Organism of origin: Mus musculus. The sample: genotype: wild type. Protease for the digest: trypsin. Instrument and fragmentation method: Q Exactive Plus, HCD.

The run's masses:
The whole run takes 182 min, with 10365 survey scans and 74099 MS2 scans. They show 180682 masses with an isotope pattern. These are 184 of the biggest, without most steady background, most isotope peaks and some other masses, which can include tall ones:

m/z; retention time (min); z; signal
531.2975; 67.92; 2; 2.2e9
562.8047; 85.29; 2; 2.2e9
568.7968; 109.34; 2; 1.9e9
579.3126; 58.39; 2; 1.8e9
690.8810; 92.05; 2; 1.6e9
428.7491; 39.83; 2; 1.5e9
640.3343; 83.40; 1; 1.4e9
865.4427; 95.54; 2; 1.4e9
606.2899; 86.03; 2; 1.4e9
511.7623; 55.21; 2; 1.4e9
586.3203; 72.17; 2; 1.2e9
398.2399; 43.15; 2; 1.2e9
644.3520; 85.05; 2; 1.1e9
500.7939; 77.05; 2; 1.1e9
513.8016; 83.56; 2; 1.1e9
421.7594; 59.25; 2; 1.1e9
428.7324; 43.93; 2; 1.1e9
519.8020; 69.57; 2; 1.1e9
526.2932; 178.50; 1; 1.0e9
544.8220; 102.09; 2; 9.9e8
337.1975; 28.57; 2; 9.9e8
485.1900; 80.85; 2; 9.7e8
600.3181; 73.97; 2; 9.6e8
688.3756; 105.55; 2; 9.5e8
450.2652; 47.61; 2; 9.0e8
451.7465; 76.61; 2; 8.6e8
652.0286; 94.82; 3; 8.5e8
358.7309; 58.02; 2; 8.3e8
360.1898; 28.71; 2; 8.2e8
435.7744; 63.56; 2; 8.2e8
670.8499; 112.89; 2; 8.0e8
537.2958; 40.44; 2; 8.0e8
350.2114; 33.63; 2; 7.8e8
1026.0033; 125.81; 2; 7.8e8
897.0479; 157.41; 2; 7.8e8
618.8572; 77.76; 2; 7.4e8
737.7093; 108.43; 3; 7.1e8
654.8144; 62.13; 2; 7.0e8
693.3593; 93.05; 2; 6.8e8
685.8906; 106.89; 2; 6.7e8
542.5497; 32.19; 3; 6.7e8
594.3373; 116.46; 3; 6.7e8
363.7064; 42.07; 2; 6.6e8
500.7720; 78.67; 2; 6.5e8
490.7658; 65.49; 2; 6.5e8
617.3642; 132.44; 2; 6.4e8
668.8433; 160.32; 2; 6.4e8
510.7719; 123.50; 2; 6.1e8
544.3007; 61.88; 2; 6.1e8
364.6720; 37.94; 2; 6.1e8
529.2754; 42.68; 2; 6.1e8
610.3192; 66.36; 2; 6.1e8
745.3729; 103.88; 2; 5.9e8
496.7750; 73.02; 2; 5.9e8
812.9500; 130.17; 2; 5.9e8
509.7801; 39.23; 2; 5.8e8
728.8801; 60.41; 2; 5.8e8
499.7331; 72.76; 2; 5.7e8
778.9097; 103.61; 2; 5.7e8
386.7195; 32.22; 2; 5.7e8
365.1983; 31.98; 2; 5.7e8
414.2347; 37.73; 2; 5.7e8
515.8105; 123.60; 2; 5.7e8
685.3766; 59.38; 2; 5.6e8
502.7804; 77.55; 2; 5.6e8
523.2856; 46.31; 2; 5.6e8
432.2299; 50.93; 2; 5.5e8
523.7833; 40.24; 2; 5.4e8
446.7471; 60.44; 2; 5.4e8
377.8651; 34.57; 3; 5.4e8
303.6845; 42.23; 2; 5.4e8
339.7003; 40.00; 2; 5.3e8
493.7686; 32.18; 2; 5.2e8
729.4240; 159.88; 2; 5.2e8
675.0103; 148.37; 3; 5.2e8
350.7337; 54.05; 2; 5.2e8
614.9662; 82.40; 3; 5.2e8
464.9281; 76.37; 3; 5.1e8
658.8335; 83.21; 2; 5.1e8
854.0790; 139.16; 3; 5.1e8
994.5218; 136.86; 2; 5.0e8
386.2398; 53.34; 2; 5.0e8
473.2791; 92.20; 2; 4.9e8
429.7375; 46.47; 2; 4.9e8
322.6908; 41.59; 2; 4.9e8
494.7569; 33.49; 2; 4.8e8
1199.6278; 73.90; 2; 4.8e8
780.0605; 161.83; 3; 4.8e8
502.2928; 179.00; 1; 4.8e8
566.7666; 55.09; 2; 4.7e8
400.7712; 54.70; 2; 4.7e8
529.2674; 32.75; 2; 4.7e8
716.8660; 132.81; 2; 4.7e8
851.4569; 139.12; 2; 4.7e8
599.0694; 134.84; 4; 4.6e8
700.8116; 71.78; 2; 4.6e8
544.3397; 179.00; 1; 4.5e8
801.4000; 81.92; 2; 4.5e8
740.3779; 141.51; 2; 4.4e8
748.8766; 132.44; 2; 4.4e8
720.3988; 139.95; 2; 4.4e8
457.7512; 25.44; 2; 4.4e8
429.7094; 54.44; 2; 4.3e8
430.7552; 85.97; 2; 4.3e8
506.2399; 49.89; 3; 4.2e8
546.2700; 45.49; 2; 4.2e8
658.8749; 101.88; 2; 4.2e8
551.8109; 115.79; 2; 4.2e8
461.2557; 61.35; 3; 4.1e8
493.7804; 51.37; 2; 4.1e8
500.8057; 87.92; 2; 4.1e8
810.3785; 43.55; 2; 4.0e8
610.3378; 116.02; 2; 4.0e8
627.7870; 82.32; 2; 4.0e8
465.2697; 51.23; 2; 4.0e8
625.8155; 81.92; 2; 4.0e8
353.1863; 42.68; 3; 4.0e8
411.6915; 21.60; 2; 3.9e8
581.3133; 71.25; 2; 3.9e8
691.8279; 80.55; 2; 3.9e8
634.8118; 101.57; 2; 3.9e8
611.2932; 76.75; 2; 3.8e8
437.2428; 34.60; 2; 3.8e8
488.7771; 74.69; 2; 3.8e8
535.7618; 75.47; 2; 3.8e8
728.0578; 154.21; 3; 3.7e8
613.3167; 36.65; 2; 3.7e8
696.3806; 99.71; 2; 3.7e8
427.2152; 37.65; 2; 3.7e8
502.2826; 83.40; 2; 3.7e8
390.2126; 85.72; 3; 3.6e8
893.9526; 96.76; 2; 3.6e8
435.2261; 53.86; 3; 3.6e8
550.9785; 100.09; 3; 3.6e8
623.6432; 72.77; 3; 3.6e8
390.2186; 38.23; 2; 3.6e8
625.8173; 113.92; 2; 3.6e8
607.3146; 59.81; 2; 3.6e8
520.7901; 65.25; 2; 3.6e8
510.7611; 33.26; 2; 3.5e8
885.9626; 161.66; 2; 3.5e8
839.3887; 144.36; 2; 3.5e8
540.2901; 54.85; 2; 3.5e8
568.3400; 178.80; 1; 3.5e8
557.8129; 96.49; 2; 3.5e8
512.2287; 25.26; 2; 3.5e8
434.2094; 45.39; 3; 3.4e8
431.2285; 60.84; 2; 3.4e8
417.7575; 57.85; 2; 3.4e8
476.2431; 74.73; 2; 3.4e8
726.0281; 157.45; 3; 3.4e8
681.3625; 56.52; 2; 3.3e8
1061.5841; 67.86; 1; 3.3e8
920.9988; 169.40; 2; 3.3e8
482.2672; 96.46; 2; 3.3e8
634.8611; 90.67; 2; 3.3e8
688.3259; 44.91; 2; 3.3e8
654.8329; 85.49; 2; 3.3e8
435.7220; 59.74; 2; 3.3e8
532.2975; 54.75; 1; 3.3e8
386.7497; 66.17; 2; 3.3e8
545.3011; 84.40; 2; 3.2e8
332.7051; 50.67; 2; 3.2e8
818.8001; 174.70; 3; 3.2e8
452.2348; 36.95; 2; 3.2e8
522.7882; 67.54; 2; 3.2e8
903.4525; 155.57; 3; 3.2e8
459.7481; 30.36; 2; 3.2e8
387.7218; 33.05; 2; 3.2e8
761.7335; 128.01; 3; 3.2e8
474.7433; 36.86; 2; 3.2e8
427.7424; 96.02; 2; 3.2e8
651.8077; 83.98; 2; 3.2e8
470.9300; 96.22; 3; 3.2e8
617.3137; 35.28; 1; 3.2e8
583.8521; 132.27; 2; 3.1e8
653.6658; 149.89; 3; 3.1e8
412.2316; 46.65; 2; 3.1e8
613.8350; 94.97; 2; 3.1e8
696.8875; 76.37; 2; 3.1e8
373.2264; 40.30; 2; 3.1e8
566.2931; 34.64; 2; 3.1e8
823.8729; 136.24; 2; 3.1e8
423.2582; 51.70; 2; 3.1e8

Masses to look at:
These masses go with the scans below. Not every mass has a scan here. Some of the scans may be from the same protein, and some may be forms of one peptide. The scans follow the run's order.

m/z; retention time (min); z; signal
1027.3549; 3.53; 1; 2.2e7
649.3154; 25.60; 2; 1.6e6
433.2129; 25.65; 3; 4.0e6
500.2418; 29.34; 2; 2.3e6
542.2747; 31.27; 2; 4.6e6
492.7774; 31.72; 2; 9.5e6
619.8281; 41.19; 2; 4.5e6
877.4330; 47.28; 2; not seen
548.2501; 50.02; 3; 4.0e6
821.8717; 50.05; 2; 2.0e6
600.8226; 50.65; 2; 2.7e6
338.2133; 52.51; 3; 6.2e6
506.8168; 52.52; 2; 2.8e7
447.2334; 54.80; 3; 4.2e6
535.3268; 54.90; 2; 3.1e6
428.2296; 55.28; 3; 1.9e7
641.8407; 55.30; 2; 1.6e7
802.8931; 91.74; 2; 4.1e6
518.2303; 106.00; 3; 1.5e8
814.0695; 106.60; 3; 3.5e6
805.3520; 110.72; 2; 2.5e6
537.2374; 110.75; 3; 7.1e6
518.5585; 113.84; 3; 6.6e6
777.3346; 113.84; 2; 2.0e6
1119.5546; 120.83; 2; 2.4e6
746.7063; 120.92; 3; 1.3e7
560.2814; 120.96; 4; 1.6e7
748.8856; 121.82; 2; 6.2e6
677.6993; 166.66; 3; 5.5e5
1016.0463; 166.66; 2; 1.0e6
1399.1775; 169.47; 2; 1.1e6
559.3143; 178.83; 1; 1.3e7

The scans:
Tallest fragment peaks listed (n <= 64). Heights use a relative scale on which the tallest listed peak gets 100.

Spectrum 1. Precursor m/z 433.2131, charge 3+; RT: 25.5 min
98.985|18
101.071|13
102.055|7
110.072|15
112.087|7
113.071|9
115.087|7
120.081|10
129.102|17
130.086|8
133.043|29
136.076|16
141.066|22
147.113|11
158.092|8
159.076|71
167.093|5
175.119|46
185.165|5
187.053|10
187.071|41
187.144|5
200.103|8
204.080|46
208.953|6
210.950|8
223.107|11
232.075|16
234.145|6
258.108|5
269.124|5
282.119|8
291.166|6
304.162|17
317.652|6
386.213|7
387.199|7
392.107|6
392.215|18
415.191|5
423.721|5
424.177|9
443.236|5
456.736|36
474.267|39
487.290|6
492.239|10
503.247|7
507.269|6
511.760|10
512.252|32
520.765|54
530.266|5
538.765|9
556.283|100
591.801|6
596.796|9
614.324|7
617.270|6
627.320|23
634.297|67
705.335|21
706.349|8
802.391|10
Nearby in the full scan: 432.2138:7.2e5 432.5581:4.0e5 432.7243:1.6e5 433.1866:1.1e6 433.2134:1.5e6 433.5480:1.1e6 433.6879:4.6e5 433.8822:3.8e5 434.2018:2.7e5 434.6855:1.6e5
Candidates: {"DAAQERPSGPGGR": "99%"}
From: MAP6 domain-containing protein 1 (Map6d1, Q14BB9)
Matched peaks:
ion	m/z
y11²⁺	556.283
a2	159.076
y10²⁺	520.765
y1	175.119
b2	187.071
y9²⁺	456.736
y6-H2O	512.252
y7	627.320
y8²⁺	392.215
immonium Q	101.071
y10-H2O²⁺	511.760
y1-NH3	158.092
int. AQ	200.103
immonium R-NH3	112.087
y4	386.213
immonium E	102.055
y12²⁺	591.801
b3	258.108
y5	443.236
y6	530.266
int. GPGG	269.124

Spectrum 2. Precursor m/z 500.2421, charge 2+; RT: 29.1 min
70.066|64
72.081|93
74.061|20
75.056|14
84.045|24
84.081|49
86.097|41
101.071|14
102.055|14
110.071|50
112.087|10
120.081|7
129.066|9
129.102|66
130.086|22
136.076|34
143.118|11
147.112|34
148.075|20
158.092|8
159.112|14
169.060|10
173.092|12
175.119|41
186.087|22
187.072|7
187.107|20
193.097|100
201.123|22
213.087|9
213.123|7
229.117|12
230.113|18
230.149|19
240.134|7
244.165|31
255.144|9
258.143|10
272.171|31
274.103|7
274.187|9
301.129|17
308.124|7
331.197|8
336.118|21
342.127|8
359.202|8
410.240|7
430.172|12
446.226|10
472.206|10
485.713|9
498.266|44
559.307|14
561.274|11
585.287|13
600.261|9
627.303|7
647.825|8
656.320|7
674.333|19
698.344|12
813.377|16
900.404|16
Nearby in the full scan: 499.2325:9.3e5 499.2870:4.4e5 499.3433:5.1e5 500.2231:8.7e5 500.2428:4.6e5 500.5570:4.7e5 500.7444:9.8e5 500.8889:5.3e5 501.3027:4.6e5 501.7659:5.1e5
Candidates: {"KEDEEPPR": "75%"}
From: Piezo-type mechanosensitive ion channel component 2 (Piezo2, Q8CD54), if the peptide is right
Matched peaks:
ion	m/z
immonium P	70.066
immonium K-NH3	84.081
y4	498.266
y1	175.119
y2	272.171
immonium E-H2O	84.045
a2	230.149
immonium E	102.055
b2	258.143
immonium R-NH3	112.087
y2-NH3	255.144
y1-NH3	158.092
y5	627.303
b2-H2O	240.134

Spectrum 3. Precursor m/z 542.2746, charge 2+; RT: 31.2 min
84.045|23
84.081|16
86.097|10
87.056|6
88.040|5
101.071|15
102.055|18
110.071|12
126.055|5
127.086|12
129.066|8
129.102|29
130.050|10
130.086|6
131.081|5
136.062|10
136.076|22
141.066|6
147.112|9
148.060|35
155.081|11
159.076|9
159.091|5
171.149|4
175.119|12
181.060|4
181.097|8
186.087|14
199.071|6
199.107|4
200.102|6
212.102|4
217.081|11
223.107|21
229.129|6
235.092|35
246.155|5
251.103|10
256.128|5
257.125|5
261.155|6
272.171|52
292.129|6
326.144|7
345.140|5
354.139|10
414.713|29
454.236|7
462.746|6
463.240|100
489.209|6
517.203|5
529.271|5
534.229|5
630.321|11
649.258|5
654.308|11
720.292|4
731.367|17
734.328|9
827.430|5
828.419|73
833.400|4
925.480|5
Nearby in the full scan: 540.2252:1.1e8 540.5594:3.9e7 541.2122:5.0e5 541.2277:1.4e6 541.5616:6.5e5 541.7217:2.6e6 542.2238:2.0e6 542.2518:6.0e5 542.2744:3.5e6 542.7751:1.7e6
Candidates: {"GPTPTATGPRE": "98%"}
From: MAP7 domain-containing protein 1 (Map7d1, A2AJI0)
Matched peaks:
ion	m/z
y8	828.419
y1	148.060
y8²⁺	414.713
immonium E-H2O	84.045
immonium E	102.055
y7	731.367
a2	127.086
y6	630.321
b2	155.081
y1-H2O	130.050
b3	256.128

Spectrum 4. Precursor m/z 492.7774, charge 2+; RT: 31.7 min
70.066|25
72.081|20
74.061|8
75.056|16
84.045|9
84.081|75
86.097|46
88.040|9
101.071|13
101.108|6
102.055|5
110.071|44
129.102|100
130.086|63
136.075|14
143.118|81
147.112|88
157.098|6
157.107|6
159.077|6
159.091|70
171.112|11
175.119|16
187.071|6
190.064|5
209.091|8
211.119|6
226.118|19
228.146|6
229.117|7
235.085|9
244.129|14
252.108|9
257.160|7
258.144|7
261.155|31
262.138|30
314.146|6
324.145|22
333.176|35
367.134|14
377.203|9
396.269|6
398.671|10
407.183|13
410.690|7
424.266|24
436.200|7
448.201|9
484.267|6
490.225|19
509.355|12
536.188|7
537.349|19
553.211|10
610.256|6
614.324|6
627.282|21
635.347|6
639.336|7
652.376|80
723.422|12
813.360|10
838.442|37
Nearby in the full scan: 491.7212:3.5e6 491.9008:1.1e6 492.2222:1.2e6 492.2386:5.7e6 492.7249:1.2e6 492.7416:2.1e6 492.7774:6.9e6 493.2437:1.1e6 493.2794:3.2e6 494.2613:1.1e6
Candidates: {"RAPVIDADK": "99%"}
From: Cytoplasmic dynein 1 heavy chain 1 (Dync1h1, Q9JHU4)
Matched peaks:
ion	m/z
y1-H2O	129.102
y1	147.112
b6	652.376
immonium K-NH3	84.081
y1-NH3	130.086
immonium L/I	86.097
b8	838.442
y3	333.176
y2	262.138
immonium P	70.066
b4	424.266
immonium V	72.081
b5	537.349
y2-H2O	244.129
b7	723.422
a5	509.355
y4	448.201
immonium D	88.040
precursor-NH3²⁺	484.267
b6-NH3	635.347
a4	396.269
b2-NH3	211.119
b2	228.146
immonium K	101.108

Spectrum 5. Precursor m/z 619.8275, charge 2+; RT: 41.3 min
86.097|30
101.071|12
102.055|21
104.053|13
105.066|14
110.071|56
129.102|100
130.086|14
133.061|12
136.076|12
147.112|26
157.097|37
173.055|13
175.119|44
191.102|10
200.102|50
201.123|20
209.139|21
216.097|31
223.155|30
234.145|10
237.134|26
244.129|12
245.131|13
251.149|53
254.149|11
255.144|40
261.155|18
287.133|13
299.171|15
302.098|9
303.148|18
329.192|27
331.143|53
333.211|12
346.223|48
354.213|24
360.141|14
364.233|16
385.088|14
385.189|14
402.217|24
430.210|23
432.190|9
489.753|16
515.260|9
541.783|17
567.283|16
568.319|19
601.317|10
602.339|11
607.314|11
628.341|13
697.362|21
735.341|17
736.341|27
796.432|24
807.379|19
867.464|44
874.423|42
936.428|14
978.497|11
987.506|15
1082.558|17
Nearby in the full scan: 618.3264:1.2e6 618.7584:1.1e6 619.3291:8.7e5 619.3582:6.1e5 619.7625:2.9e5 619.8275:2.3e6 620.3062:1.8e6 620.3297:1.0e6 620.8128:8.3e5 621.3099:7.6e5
Candidates: {"GVSQAVEH(+57.02)INK": "75%"}
From: Alpha-enolase (Eno1, P17182), if the peptide is right
Matched peaks:
ion	m/z
a2	129.102
immonium H	110.071
y7	867.464
b2	157.097
immonium L/I	86.097
y1	147.112
y6	796.432
immonium E	102.055
y5	697.362
y4	568.319
y2	261.155
y9²⁺	541.783
y9	1082.558
b9²⁺	489.753
int. QAV	299.171
y1-NH3	130.086
int. SQA	287.133
b3	244.129
immonium Q	101.071
b9	978.497

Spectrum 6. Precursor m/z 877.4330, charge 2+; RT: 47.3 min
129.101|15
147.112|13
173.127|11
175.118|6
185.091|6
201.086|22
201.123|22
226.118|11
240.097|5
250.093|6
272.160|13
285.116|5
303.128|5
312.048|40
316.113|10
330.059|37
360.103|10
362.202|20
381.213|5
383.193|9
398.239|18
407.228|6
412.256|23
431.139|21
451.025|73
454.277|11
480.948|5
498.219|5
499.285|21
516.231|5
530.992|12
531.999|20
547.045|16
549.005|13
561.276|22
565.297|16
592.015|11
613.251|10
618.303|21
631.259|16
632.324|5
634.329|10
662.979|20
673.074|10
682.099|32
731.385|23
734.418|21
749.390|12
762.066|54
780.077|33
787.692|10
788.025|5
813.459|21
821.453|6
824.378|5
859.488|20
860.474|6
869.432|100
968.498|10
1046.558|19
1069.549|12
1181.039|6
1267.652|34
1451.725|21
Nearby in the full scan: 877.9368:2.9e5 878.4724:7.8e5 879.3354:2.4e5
Candidates: {"SSQPSPTTVPASDSPPAK": "90%"}
From: MAP7 domain-containing protein 1 (Map7d1, A2AJI0)
Matched peaks:
ion	m/z
y9	869.432
y13	1267.652
y4	412.256
y2-NH3	201.123
y5	499.285
y15	1451.725
y1-H2O	129.101
y1	147.112
y11	1069.549
y13²⁺	634.329
y10	968.498
int. PSPT	383.193
b3-H2O	285.116
b3	303.128

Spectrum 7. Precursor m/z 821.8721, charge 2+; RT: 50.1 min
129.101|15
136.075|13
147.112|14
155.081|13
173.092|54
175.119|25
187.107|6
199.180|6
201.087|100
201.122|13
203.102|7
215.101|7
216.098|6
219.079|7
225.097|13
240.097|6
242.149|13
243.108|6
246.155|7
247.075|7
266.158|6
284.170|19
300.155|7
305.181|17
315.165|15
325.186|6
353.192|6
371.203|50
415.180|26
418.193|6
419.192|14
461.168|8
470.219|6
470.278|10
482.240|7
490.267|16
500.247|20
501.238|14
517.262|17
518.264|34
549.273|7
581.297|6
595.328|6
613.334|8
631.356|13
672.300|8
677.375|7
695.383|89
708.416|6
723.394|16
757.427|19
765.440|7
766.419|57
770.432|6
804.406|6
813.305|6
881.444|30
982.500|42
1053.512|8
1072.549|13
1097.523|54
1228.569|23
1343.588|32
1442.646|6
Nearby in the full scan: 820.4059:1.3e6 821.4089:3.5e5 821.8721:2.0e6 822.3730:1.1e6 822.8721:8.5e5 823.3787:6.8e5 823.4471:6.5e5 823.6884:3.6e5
Candidates: {"AEVDMDTDAPQVSHK": "99%"}
From: Cytoplasmic dynein 1 heavy chain 1 (Dync1h1, Q9JHU4)
Matched peaks:
ion	m/z
b2	201.087
y6	695.383
y7	766.419
a2	173.092
y10	1097.523
y3	371.203
y9	982.500
y12	1343.588
y8	881.444
b4	415.180
y11	1228.569
y2	284.170
int. QVS	315.165
y1-H2O	129.101
y1	147.112
int. SH	225.097
y4	470.278
int. VDMD	461.168
y12²⁺	672.300
int. DM-CO	219.079
b3	300.155
y10²⁺	549.273
int. VD	215.101
y6-H2O	677.375
int. DM	247.075
y13	1442.646
y5-NH3	581.297
y3-H2O	353.192
int. PQV	325.186
int. VS	187.107
y2-H2O	266.158

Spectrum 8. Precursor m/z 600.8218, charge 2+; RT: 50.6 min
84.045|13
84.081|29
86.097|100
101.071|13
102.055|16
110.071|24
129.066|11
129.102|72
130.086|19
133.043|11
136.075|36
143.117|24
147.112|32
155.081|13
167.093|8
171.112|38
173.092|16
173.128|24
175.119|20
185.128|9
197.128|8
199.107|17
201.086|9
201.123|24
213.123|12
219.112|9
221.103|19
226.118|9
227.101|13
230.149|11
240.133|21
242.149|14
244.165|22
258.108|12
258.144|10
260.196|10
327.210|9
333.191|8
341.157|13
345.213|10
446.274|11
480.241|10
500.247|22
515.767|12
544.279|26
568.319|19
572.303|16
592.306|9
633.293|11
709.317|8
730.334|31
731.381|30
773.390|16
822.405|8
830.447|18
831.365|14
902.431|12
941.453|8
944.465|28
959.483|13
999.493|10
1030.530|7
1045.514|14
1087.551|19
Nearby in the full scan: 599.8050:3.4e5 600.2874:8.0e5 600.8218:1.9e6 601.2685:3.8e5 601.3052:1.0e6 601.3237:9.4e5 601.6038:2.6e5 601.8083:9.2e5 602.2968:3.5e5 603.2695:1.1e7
Candidates: {"IGAEVYH(+57.02)NLK": "75%"}
From: Alpha-enolase (Eno1, P17182), if the peptide is right
Matched peaks:
ion	m/z
immonium L/I	86.097
y1-H2O	129.102
b2	171.112
immonium Y	136.075
y1	147.112
y5	731.381
immonium K-NH3	84.081
y9²⁺	544.279
immonium H	110.071
a2	143.117
y9	1087.551
y4	568.319
y1-NH3	130.086
y6	830.447
immonium E	102.055
b3	242.149
y7	959.483
immonium E-H2O	84.045
y8²⁺	515.767
int. GAE	258.108
y2	260.196
precursor-NH3²⁺	592.306
b8	941.453
y8	1030.530

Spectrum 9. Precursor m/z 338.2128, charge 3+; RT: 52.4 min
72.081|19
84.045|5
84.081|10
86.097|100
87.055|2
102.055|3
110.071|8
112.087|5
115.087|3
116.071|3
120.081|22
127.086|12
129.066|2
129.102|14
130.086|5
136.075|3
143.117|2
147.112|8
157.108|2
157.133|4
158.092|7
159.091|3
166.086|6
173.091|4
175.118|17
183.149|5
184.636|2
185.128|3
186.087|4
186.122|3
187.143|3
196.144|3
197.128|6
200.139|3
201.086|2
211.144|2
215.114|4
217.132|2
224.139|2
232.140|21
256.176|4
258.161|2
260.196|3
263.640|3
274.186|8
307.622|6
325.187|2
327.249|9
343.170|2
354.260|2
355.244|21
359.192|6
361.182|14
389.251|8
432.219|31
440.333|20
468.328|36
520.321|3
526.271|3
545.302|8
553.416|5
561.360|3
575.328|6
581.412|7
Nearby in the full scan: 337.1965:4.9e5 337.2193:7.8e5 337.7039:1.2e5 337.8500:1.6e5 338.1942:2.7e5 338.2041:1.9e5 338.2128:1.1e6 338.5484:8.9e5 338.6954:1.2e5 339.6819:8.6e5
Candidates: {"RVVLLAEGR": "99%"}
From: S-adenosylhomocysteine hydrolase-like protein 1 (Ahcyl1, Q80SW1)
Matched peaks:
ion	m/z
immonium L/I	86.097
b4	468.328
y4	432.219
b2-NH3²⁺	120.081
b3	355.244
y2	232.140
a4	440.333
immonium V	72.081
y1	175.118
y3	361.182
a3	327.249
y5	545.302
b5	581.412
y1-NH3	158.092
a5	553.416
immonium E-H2O	84.045
immonium R-NH3	112.087
y2-NH3	215.114
b2	256.176
int. LA-CO	157.133
int. AE-CO	173.091
immonium E	102.055
int. LA	185.128
y3-H2O	343.170
y1-H2O	157.108
int. AE	201.086

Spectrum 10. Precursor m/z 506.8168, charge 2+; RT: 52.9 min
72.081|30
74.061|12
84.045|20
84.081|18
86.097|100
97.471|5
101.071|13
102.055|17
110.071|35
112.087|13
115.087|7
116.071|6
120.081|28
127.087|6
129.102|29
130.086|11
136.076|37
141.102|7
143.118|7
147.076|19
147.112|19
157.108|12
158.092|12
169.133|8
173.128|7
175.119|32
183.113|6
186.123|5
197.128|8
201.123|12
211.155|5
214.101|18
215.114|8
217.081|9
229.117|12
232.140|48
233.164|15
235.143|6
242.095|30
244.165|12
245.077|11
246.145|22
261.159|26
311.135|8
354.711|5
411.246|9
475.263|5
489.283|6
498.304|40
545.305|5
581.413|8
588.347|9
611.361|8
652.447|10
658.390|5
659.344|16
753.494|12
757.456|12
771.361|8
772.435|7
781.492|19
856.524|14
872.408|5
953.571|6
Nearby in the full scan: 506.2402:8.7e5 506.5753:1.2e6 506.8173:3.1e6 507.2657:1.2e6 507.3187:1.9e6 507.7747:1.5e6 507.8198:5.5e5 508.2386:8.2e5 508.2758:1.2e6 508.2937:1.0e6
The same neutral mass as scan 9, at another charge and at about the same time. Shared peaks include scan 9's b5, y1, y2 and y5.
Candidates: {"RVVLLAEGR": "99%"}
From: S-adenosylhomocysteine hydrolase-like protein 1 (Ahcyl1, Q80SW1)
Matched peaks:
ion	m/z
immonium L/I	86.097
y2	232.140
precursor-NH3²⁺	498.304
y1	175.119
immonium V	72.081
immonium E-H2O	84.045
b7	781.492
immonium E	102.055
y8	856.524
immonium R-NH3	112.087
y1-NH3	158.092
a7	753.494
y1-H2O	157.108
y7	757.456
b6	652.447
b8-NH3²⁺	411.246
b5	581.413
y2-NH3	215.114
y6	658.390
y5	545.305

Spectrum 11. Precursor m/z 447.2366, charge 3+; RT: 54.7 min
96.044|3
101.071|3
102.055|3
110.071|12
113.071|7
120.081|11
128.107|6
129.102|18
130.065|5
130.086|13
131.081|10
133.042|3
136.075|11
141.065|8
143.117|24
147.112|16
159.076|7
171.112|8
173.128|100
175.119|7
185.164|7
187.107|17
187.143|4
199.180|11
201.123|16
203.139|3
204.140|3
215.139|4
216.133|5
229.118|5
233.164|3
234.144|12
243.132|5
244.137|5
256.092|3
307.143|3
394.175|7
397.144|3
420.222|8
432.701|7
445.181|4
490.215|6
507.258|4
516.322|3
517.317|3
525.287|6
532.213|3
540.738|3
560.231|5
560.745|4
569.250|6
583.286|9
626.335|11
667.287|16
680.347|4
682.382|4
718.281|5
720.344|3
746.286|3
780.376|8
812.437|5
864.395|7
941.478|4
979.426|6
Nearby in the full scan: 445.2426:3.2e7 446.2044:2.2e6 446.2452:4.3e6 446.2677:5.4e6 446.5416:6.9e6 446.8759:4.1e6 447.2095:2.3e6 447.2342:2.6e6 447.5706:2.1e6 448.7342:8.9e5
Candidates: {"GIVEESVTGVH(+57.02)R": "70%"}
From: S-adenosylhomocysteine hydrolase-like protein 1 (Ahcyl1, Q80SW1) (or a close relative), if the peptide is right
Matched peaks:
ion	m/z
a2	143.117
immonium H	110.071
y5	626.335
b2	171.112
y1	175.119
y4	525.287
y7	812.437
y8	941.478
immonium E	102.055

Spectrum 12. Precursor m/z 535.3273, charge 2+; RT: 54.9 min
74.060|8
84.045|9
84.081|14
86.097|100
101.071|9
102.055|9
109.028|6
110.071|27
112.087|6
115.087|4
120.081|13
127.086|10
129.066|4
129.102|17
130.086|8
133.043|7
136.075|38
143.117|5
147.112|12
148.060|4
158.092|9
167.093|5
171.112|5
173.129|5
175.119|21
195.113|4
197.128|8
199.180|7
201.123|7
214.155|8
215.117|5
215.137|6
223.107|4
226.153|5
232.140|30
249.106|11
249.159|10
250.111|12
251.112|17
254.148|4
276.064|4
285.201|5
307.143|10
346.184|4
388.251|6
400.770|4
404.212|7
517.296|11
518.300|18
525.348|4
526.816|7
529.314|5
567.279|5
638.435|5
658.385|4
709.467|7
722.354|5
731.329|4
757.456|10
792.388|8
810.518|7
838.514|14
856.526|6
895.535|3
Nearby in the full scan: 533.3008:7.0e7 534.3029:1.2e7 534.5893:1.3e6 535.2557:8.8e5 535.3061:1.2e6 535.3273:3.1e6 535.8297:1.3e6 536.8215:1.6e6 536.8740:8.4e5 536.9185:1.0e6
Relative to scan 10, this peptide measures about 57.02 Da heavier. The peaks in common include that scan's y1, y2, y6, y7 and y8. Shifted by that mass: that scan's b5 to 638.435, b6 to 709.467, b7 to 838.514.
Candidates: {"(+57.02)-RVVLLAEGR": "75%"}
From: S-adenosylhomocysteine hydrolase-like protein 1 (Ahcyl1, Q80SW1), if the peptide is right
Matched peaks:
ion	m/z
immonium L/I	86.097
y2	232.140
y1	175.119
b7	838.514
y7	757.456
immonium E	102.055
y1-NH3	158.092
immonium E-H2O	84.045
a7	810.518
b6	709.467
precursor-NH3²⁺	526.816
immonium R-NH3	112.087
y8	856.526
a2	285.201
b5	638.435
y2-NH3	215.117
y6	658.385
b4	525.348
b8	895.535

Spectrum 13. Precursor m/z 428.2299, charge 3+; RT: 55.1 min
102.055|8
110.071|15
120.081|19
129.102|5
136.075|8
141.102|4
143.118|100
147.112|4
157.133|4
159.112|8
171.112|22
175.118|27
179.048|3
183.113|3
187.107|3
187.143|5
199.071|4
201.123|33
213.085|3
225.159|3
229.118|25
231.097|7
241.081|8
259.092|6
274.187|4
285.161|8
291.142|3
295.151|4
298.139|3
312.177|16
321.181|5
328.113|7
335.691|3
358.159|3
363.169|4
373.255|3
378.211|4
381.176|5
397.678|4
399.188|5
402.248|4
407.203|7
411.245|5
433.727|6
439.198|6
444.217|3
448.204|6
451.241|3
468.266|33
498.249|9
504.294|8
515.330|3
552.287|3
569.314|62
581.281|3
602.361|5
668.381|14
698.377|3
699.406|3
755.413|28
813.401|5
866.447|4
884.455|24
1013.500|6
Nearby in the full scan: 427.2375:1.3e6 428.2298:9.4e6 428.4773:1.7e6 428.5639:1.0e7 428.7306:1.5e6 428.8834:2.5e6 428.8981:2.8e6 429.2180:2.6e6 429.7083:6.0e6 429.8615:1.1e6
Candidates: {"GIVEESVTGVHR": "99%"}
From: S-adenosylhomocysteine hydrolase-like protein 1 (Ahcyl1, Q80SW1) (or a close relative)
Matched peaks:
ion	m/z
a2	143.118
y5	569.314
y4	468.266
int. VT	201.123
y7	755.413
y1	175.118
int. VE	229.118
y8	884.455
b2	171.112
y2	312.177
immonium H	110.071
y6	668.381
y9-H2O²⁺	498.249
immonium E	102.055
y5²⁺	285.161
int. SV-CO	159.112
int. EE-H2O	241.081
int. EE-CO	231.097
y8-H2O²⁺	433.727
y9	1013.500
int. EE	259.092
y3	411.245
y8-H2O	866.447
y7²⁺	378.211
y2-NH3	295.151
int. SV	187.107
int. VEE	358.159
int. VT-H2O	183.113
y5-NH3	552.287
y4-NH3	451.241

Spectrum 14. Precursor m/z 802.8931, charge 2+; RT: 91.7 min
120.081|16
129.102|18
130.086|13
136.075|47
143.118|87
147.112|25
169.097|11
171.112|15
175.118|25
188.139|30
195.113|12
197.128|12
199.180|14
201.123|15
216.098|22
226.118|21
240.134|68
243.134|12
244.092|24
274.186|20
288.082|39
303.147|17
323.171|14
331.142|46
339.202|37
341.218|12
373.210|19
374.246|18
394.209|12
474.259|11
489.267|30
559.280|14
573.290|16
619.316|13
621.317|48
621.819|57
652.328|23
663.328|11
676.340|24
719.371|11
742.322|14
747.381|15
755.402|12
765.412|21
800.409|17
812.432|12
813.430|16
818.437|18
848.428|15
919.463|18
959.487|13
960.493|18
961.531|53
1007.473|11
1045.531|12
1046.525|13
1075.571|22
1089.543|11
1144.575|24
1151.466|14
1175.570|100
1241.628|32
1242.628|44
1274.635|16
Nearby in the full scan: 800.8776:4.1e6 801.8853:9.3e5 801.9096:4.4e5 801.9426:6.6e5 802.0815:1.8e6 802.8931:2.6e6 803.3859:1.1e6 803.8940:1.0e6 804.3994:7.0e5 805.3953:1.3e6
Candidates: {"(+57.02)-LC(+57.02)VPAMNVNDSVTK": "40%"}
From: S-adenosylhomocysteine hydrolase-like protein 1 (Ahcyl1, Q80SW1) (or a close relative), if the peptide is right
Matched peaks:
ion	m/z
y11	1175.570
a1	143.118
b2	331.142
y1	147.112
y1-H2O	129.102
a2	303.147
y12	1274.635
b1	171.112
y1-NH3	130.086
y9	1007.473
y6	663.328

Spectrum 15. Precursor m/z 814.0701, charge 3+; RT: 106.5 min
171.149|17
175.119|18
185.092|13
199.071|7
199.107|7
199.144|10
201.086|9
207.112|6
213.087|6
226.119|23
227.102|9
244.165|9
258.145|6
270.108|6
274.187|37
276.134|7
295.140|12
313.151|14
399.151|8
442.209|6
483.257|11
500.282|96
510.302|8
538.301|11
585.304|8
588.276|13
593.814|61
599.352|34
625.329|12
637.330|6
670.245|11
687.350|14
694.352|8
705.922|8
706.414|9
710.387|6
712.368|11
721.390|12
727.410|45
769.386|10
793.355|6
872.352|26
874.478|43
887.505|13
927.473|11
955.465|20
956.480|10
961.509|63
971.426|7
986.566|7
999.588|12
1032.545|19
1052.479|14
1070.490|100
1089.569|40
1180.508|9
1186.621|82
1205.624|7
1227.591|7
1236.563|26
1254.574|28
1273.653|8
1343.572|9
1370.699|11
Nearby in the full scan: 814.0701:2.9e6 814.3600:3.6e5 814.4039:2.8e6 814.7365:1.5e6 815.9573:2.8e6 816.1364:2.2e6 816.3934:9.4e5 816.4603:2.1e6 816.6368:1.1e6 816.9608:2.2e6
Candidates: {"VVTTHSSGWDPSPGASFQVPEVR": "99%"}
From: MAP6 domain-containing protein 1 (Map6d1, Q14BB9)
Matched peaks:
ion	m/z
b10	1070.490
y4	500.282
y11	1186.621
y8	961.509
y11²⁺	593.814
y6	727.410
y7	874.478
y10	1089.569
y2	274.187
y5	599.352
b12	1254.574
b12-H2O	1236.563
int. PGA	226.119
b9	955.465
y9	1032.545
y1	175.119
a2	171.149
b10-H2O	1052.479
int. SPGA	313.151
int. PGASFQ	588.276
int. PS	185.092
b6	625.329
b7	712.368
a9	927.473
b5	538.301
y13	1370.699
y4-NH3	483.257
b8	769.386
b2	199.144
int. PE	227.102
b7-H2O	694.352
y12	1273.653
y11-NH3²⁺	585.304
a5	510.302
int. PE-CO	199.107
int. FQ	276.134
y6-NH3	710.387
int. DP	213.087
y12²⁺	637.330

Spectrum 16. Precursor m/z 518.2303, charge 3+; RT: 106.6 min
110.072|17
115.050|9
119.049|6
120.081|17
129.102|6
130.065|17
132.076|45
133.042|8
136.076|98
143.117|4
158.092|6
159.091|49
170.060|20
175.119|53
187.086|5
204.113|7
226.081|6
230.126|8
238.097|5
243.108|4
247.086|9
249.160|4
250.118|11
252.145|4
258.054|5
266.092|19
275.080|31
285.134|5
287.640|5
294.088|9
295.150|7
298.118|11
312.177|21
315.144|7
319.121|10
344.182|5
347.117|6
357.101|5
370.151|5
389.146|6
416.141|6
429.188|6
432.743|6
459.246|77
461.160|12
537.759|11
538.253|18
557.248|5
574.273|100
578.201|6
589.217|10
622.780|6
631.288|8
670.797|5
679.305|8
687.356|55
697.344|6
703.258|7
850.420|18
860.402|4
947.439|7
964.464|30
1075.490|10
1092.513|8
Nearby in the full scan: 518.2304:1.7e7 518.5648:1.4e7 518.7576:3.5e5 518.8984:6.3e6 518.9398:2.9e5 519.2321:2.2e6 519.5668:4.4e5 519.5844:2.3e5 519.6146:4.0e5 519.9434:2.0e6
Candidates: {"NC(+57.02)WQNYLDFHR": "99%"}
From: Cytochrome c oxidase subunit 6B1 (Cox6b1, P56391)
Matched peaks:
ion	m/z
y4	574.273
immonium Y	136.076
y3	459.246
y5	687.356
y1	175.119
immonium W	159.091
b2	275.080
y7	964.464
y2	312.177
y8-NH3²⁺	538.253
y6	850.420
immonium F	120.081
immonium H	110.072
b3	461.160
y8-H2O²⁺	537.759
int. C(+57.02)W-CO	319.121
b4	589.217
y8-NH3	1075.490
a2	247.086
y3²⁺	230.126
immonium C(cam)	133.042
y9-NH3²⁺	631.288
y8	1092.513
b5	703.258
int. WQ	315.144
y2-NH3	295.150
y7-NH3	947.439
y1-NH3	158.092
int. WQN	429.188
int. C(+57.02)W	347.117
int. FH	285.134
y4-NH3	557.248
y4²⁺	287.640
b2-NH3	258.054
y5²⁺	344.182
int. QN	243.108

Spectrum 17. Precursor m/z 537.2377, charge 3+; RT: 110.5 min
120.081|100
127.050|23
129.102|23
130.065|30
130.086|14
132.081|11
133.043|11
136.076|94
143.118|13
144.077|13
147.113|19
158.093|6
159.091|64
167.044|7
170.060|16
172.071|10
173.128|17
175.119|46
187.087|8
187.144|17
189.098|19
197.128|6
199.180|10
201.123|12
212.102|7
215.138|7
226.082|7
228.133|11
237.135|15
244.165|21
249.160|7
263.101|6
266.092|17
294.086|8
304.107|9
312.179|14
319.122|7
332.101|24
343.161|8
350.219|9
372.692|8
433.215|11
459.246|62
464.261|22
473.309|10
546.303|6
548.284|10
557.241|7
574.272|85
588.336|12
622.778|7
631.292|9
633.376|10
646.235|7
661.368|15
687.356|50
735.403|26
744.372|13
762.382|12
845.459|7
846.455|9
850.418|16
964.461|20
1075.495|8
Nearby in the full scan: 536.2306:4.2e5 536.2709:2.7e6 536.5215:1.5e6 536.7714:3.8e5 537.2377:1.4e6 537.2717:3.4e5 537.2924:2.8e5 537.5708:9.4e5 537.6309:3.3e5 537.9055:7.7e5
Relative to scan 16, the neutral mass is about 57.02 Da heavier. Shared peaks include that scan's y1, y2, y3, y4, y5, y6 and y7. Moved by the same mass: that scan's b2 to 332.101, b4 to 646.235.
Candidates: {"(+57.02)-NC(+57.02)WQNYLDFHR": "90%"}
From: Cytochrome c oxidase subunit 6B1 (Cox6b1, P56391)
Matched peaks:
ion	m/z
immonium F	120.081
immonium Y	136.076
y4	574.272
immonium W	159.091
y3	459.246
y5	687.356
y1	175.119
b2	332.101
y7	964.461
y6	850.418
y2	312.179
a1	144.077
immonium C(cam)	133.043
b1	172.071
y9-NH3²⁺	631.292
a2	304.107
y8-NH3	1075.495
b4	646.235
y4-NH3	557.241
int. DF	263.101
y1-NH3	158.093

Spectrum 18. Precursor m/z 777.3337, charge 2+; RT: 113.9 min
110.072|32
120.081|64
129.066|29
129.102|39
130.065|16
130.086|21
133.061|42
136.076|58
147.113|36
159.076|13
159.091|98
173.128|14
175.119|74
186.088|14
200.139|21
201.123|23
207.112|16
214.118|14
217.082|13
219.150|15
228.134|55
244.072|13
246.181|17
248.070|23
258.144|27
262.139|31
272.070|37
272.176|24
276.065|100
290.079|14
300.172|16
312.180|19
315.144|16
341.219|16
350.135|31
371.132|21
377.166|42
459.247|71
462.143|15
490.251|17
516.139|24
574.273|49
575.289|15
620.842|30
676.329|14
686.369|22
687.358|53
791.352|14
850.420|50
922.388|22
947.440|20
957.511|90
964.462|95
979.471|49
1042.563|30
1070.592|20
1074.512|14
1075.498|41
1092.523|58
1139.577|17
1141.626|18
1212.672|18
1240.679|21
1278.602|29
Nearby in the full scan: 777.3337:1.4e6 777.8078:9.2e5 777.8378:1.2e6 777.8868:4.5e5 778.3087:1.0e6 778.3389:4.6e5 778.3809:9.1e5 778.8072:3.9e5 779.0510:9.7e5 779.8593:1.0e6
Against scan 16, the neutral mass is about 0.98 Da heavier. Recurring here: that scan's y1, y2, y3, y4, y5, y6, y7 and y8. Moved by the same mass: scan 16's b2 to 276.065, b3 to 462.143.
Candidates: {"N(+0.98)C(+57.02)WQNYLDFHR": "99%"}
From: Cytochrome c oxidase subunit 6B1 (Cox6b1, P56391)
Matched peaks:
ion	m/z
b2	276.065
immonium W	159.091
y7	964.462
y1	175.119
y3	459.247
immonium F	120.081
y8	1092.523
immonium Y	136.076
y5	687.358
y6	850.420
y4	574.273
y8-NH3	1075.498
immonium H	110.072
y9	1278.602
a2	248.070
y7-NH3	947.440
y2	312.180
int. WQ	315.144
b3	462.143
y8-H2O	1074.512

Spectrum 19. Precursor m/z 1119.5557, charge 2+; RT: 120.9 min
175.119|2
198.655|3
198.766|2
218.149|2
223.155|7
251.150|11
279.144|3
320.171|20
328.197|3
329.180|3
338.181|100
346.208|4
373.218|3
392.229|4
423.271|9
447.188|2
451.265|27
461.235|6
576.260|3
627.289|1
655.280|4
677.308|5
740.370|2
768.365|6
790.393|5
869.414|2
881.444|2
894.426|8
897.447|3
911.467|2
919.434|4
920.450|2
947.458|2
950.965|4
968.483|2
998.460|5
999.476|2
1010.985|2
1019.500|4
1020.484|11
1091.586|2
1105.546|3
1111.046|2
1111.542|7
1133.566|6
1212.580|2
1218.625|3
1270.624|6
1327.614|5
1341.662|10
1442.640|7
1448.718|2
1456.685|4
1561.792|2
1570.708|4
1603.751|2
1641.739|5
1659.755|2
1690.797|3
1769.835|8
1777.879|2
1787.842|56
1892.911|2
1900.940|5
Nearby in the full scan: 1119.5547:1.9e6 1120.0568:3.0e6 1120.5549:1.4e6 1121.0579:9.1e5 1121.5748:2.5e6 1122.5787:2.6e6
Candidates: {"SLHLPSFDAHLTELTDDQAK": "99%"}
From: S-adenosylhomocysteine hydrolase-like protein 1 (Ahcyl1, Q80SW1)
Matched peaks:
ion	m/z
b3	338.181
y16	1787.842
b4	451.265
b3-H2O	320.171
int. LH	251.150
y9	1020.484
y12	1341.662
a4	423.271
y16²⁺	894.426
y16-H2O	1769.835
int. LH-CO	223.155
y10	1133.566
y4	461.235
y11	1270.624
y7	790.393
y6	677.308
y17	1900.940
int. PSFDAH	655.280
y17²⁺	950.965
y13	1456.685
y18²⁺	1019.500
y8	919.434
y3	346.208
y15	1690.797
y3-NH3	329.180
b8	897.447
y5	576.260
b10	1105.546
b11	1218.625
y3-H2O	328.197
b9	968.483
b18²⁺	1010.985
precursor-NH3²⁺	1111.046
y2	218.149
b13	1448.718
y14	1603.751
b17	1892.911
b14	1561.792
b16	1777.879
int. PSFD	447.188

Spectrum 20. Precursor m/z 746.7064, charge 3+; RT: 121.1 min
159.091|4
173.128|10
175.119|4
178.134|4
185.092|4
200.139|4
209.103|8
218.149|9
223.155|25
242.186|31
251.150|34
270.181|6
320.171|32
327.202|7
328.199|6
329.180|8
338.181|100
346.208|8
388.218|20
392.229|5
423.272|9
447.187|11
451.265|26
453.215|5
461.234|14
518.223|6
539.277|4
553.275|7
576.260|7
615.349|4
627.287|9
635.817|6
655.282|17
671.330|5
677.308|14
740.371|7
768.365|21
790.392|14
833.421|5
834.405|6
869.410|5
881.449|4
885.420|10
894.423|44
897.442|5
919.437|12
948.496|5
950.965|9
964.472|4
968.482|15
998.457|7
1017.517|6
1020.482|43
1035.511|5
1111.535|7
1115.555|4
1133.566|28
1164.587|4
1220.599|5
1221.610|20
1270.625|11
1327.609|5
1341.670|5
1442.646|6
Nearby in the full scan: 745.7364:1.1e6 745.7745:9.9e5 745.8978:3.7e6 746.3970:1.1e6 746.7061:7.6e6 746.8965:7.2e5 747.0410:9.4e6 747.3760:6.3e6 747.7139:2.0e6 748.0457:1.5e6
The same neutral mass as scan 19, at another charge and at about the same time. The peaks in common include scan 19's y7, y8, y9, y10, y11, y12, y16²⁺ and y17²⁺.
Candidates: {"SLHLPSFDAHLTELTDDQAK": "99%"}
From: S-adenosylhomocysteine hydrolase-like protein 1 (Ahcyl1, Q80SW1)
Matched peaks:
ion	m/z
b3	338.181
y16²⁺	894.423
y9	1020.482
int. LH	251.150
b3-H2O	320.171
y10	1133.566
b4	451.265
int. LH-CO	223.155
int. PSFDAH	655.282
b9	968.482
y4	461.234
y7	790.392
y6	677.308
y8	919.437
int. PSFD	447.187
y11	1270.625
a2	173.128
y16-H2O²⁺	885.420
y17²⁺	950.965
a4	423.272
y2	218.149
int. AH	209.103
y3	346.208
y3-NH3	329.180
y5	576.260
b10²⁺	553.275
y3-H2O	328.199
int. PSFDA	518.223
y11²⁺	635.817
y12²⁺	671.330
b8	897.442
y12	1341.670
int. PS	185.092
y2-H2O	200.139
y10-H2O	1115.555

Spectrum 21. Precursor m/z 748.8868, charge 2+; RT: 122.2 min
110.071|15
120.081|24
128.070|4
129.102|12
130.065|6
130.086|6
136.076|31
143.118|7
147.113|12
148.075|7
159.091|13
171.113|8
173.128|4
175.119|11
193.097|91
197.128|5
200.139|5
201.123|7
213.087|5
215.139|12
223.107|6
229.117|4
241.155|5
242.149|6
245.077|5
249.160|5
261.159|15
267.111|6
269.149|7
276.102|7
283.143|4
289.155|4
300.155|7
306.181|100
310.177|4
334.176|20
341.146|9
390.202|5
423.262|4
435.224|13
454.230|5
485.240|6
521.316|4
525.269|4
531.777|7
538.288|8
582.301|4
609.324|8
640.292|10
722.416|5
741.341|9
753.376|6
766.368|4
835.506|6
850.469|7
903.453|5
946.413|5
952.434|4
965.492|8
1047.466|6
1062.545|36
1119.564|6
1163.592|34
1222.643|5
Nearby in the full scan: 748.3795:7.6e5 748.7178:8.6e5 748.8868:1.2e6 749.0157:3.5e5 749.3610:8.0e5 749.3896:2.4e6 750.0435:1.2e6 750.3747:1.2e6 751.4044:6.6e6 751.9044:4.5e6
Candidates: {"(+57.02)-YITPDQLADLYK": "70%"}
From: Alpha-enolase (Eno1, P17182), if the peptide is right
Matched peaks:
ion	m/z
a2	306.181
a1	193.097
y9	1062.545
y10	1163.592
immonium Y	136.076
b2	334.176
b3	435.224
y1-H2O	129.102
int. IT	215.139
y1	147.113
int. PDQLAD	640.292
int. PDQ	341.146
y8	965.492
y4	538.288
y5	609.324
int. LAD	300.155
y9²⁺	531.777
y7	850.469
int. DL-CO	201.123
y1-NH3	130.086
int. QL	242.149
int. IT-H2O	197.128
int. PDQL	454.230
int. PD	213.087
int. PDQLA	525.269
y3	423.262
y10²⁺	582.301
int. DL	229.117
y2	310.177

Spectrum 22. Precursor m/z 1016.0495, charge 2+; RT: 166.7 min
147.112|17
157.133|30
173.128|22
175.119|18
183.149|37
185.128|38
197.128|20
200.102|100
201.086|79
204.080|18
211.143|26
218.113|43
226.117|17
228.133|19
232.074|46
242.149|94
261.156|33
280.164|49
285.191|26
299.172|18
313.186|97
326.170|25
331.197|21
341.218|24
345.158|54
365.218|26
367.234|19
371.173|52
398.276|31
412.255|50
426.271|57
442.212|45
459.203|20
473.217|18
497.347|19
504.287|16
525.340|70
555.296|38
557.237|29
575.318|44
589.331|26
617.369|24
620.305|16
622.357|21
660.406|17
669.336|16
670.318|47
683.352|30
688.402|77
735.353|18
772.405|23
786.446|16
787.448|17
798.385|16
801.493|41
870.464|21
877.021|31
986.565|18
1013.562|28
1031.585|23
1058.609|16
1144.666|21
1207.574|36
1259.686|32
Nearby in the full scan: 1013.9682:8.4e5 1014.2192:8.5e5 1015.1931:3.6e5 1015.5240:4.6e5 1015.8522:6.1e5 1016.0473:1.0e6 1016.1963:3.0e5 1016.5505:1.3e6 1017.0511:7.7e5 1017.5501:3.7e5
Candidates: {"ALGAIVYITEIDPIC(+57.02)ALQA": "99%"}
From: S-adenosylhomocysteine hydrolase-like protein 1 (Ahcyl1, Q80SW1)
Matched peaks:
ion	m/z
y2-H2O	200.102
b4	313.186
b3	242.149
y2-NH3	201.086
b7	688.402
b6	525.340
b5	426.271
int. IC(+57.02)A	345.158
int. PIC(+57.02)	371.173
int. PIC(+57.02)A	442.212
y2	218.113
b8	801.493
int. PIC(+57.02)AL	555.296
b2	185.128
b12	1259.686
a5	398.276
a2	157.133
int. PIC(+57.02)ALQ	683.352
b10-H2O	1013.562
a4	285.191
int. IDP	326.170
int. GAIV	341.218
y7	772.405
b10	1031.585
y3	331.197
b11	1144.666
a6	497.347
int. C(+57.02)ALQ	473.217
a7	660.406

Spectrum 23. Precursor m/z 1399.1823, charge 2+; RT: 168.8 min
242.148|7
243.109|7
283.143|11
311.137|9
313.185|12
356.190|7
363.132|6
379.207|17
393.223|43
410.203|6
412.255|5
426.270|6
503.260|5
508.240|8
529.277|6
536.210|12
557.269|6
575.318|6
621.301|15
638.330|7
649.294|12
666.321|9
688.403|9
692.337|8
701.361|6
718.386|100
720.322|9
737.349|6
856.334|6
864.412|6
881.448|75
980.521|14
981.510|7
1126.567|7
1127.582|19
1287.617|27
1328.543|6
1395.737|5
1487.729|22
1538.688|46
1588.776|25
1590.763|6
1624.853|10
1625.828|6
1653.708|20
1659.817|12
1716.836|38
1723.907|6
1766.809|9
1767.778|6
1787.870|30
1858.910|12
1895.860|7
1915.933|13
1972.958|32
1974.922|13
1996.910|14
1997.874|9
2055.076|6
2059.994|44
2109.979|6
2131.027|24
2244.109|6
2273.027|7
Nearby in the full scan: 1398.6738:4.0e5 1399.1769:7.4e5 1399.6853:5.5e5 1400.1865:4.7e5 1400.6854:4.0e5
Candidates: {"YFAGNLASGGAAGATSLC(+57.02)FVYPLDFAR isolated at M+1": "90%"}
From: ADP/ATP translocase 1 (Slc25a4, P48962) (or a close relative)
Matched peaks:
ion	m/z
y6	718.386
y7	881.448
y20	2059.994
y3	393.223
y15	1716.836
y19	1972.958
y16	1787.870
y10	1287.617
y13	1588.776
y21	2131.027
y12	1487.729
y9	1127.582
y8	980.521
b5-NH3	536.210
y14	1659.817
b6-NH3	649.294
y17	1858.910
a2	283.143
b6	666.321
b2	311.137
int. AGNL	356.190
int. AGN	243.109
a6	638.330
y6-NH3	701.361
int. FVY	410.203
y22	2244.109
Looks chimeric with: ALGAIVYITEIDPIC(+57.02)ALQAC(+57.02)MDGFR/2 at m/z 1399.19, with b3 242.148, b4 313.185, y3 379.207, b5 426.270, b7 688.403, y11 1328.543, y13 1538.688, y14 1653.708, y18 2109.979, y19 2273.027

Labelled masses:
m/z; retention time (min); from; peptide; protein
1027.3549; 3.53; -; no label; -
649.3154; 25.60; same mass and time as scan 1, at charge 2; DAAQERPSGPGGR; Map6d1
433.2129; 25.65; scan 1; DAAQERPSGPGGR; Map6d1
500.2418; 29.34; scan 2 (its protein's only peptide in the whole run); KEDEEPPR (uncertain); Piezo2, if the peptide is right (rests on one peptide)
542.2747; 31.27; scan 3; GPTPTATGPRE; Map7d1
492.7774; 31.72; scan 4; RAPVIDADK; Dync1h1
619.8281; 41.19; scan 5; GVSQAVEH(+57.02)INK (uncertain); Eno1, if the peptide is right
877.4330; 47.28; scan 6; SSQPSPTTVPASDSPPAK; Map7d1
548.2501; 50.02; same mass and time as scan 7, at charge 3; AEVDMDTDAPQVSHK; Dync1h1
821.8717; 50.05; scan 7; AEVDMDTDAPQVSHK; Dync1h1
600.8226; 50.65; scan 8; IGAEVYH(+57.02)NLK (uncertain); Eno1, if the peptide is right
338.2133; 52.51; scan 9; RVVLLAEGR; Ahcyl1
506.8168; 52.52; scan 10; RVVLLAEGR; Ahcyl1
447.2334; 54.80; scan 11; GIVEESVTGVH(+57.02)R (uncertain); Ahcyl1 (or a close relative), if the peptide is right
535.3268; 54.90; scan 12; (+57.02)-RVVLLAEGR (uncertain); Ahcyl1, if the peptide is right
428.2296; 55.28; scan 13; GIVEESVTGVHR; Ahcyl1 (or a close relative)
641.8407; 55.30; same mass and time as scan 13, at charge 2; GIVEESVTGVHR; Ahcyl1 (or a close relative)
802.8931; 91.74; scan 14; (+57.02)-LC(+57.02)VPAMNVNDSVTK (only a guess); Ahcyl1 (or a close relative), if the peptide is right
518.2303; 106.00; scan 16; NC(+57.02)WQNYLDFHR; Cox6b1
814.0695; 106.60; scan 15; VVTTHSSGWDPSPGASFQVPEVR; Map6d1
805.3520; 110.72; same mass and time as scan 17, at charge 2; (+57.02)-NC(+57.02)WQNYLDFHR; Cox6b1
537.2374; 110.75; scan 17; (+57.02)-NC(+57.02)WQNYLDFHR; Cox6b1
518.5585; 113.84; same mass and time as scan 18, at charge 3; N(+0.98)C(+57.02)WQNYLDFHR; Cox6b1
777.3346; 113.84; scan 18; N(+0.98)C(+57.02)WQNYLDFHR; Cox6b1
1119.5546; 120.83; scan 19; SLHLPSFDAHLTELTDDQAK; Ahcyl1
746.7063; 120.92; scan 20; SLHLPSFDAHLTELTDDQAK; Ahcyl1
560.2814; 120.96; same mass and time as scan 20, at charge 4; SLHLPSFDAHLTELTDDQAK; Ahcyl1
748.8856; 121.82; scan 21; (+57.02)-YITPDQLADLYK (uncertain); Eno1, if the peptide is right
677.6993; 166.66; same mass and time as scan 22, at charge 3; ALGAIVYITEIDPIC(+57.02)ALQA; Ahcyl1
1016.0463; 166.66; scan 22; ALGAIVYITEIDPIC(+57.02)ALQA; Ahcyl1
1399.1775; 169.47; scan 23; YFAGNLASGGAAGATSLC(+57.02)FVYPLDFAR isolated at M+1; Slc25a4 (or a close relative)
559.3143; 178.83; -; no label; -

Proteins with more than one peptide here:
- Scans 1 and 15: 2 peptides of MAP6 domain-containing protein 1 (Map6d1, Q14BB9). These scans cover residues 84-96 and 149-171 of its 191 residues.
- Scans 3 and 6: 2 peptides of MAP7 domain-containing protein 1 (Map7d1, A2AJI0). These scans cover residues 97-107 and 114-131 of its 846 residues.
- Scans 4 and 7: 2 peptides of Cytoplasmic dynein 1 heavy chain 1 (Dync1h1, Q9JHU4). These scans cover residues 119-127 and 932-946 of its 4644 residues.
- Scans 9, 10, 13, 19, 20 and 22: 4 peptides of S-adenosylhomocysteine hydrolase-like protein 1 (Ahcyl1, Q80SW1). These scans cover residues 250-261, 332-350, 433-441 and 494-513 of its 530 residues. 1 of the peptides could also come from a close relative. Scans 11, 12 and 14 may belong here too.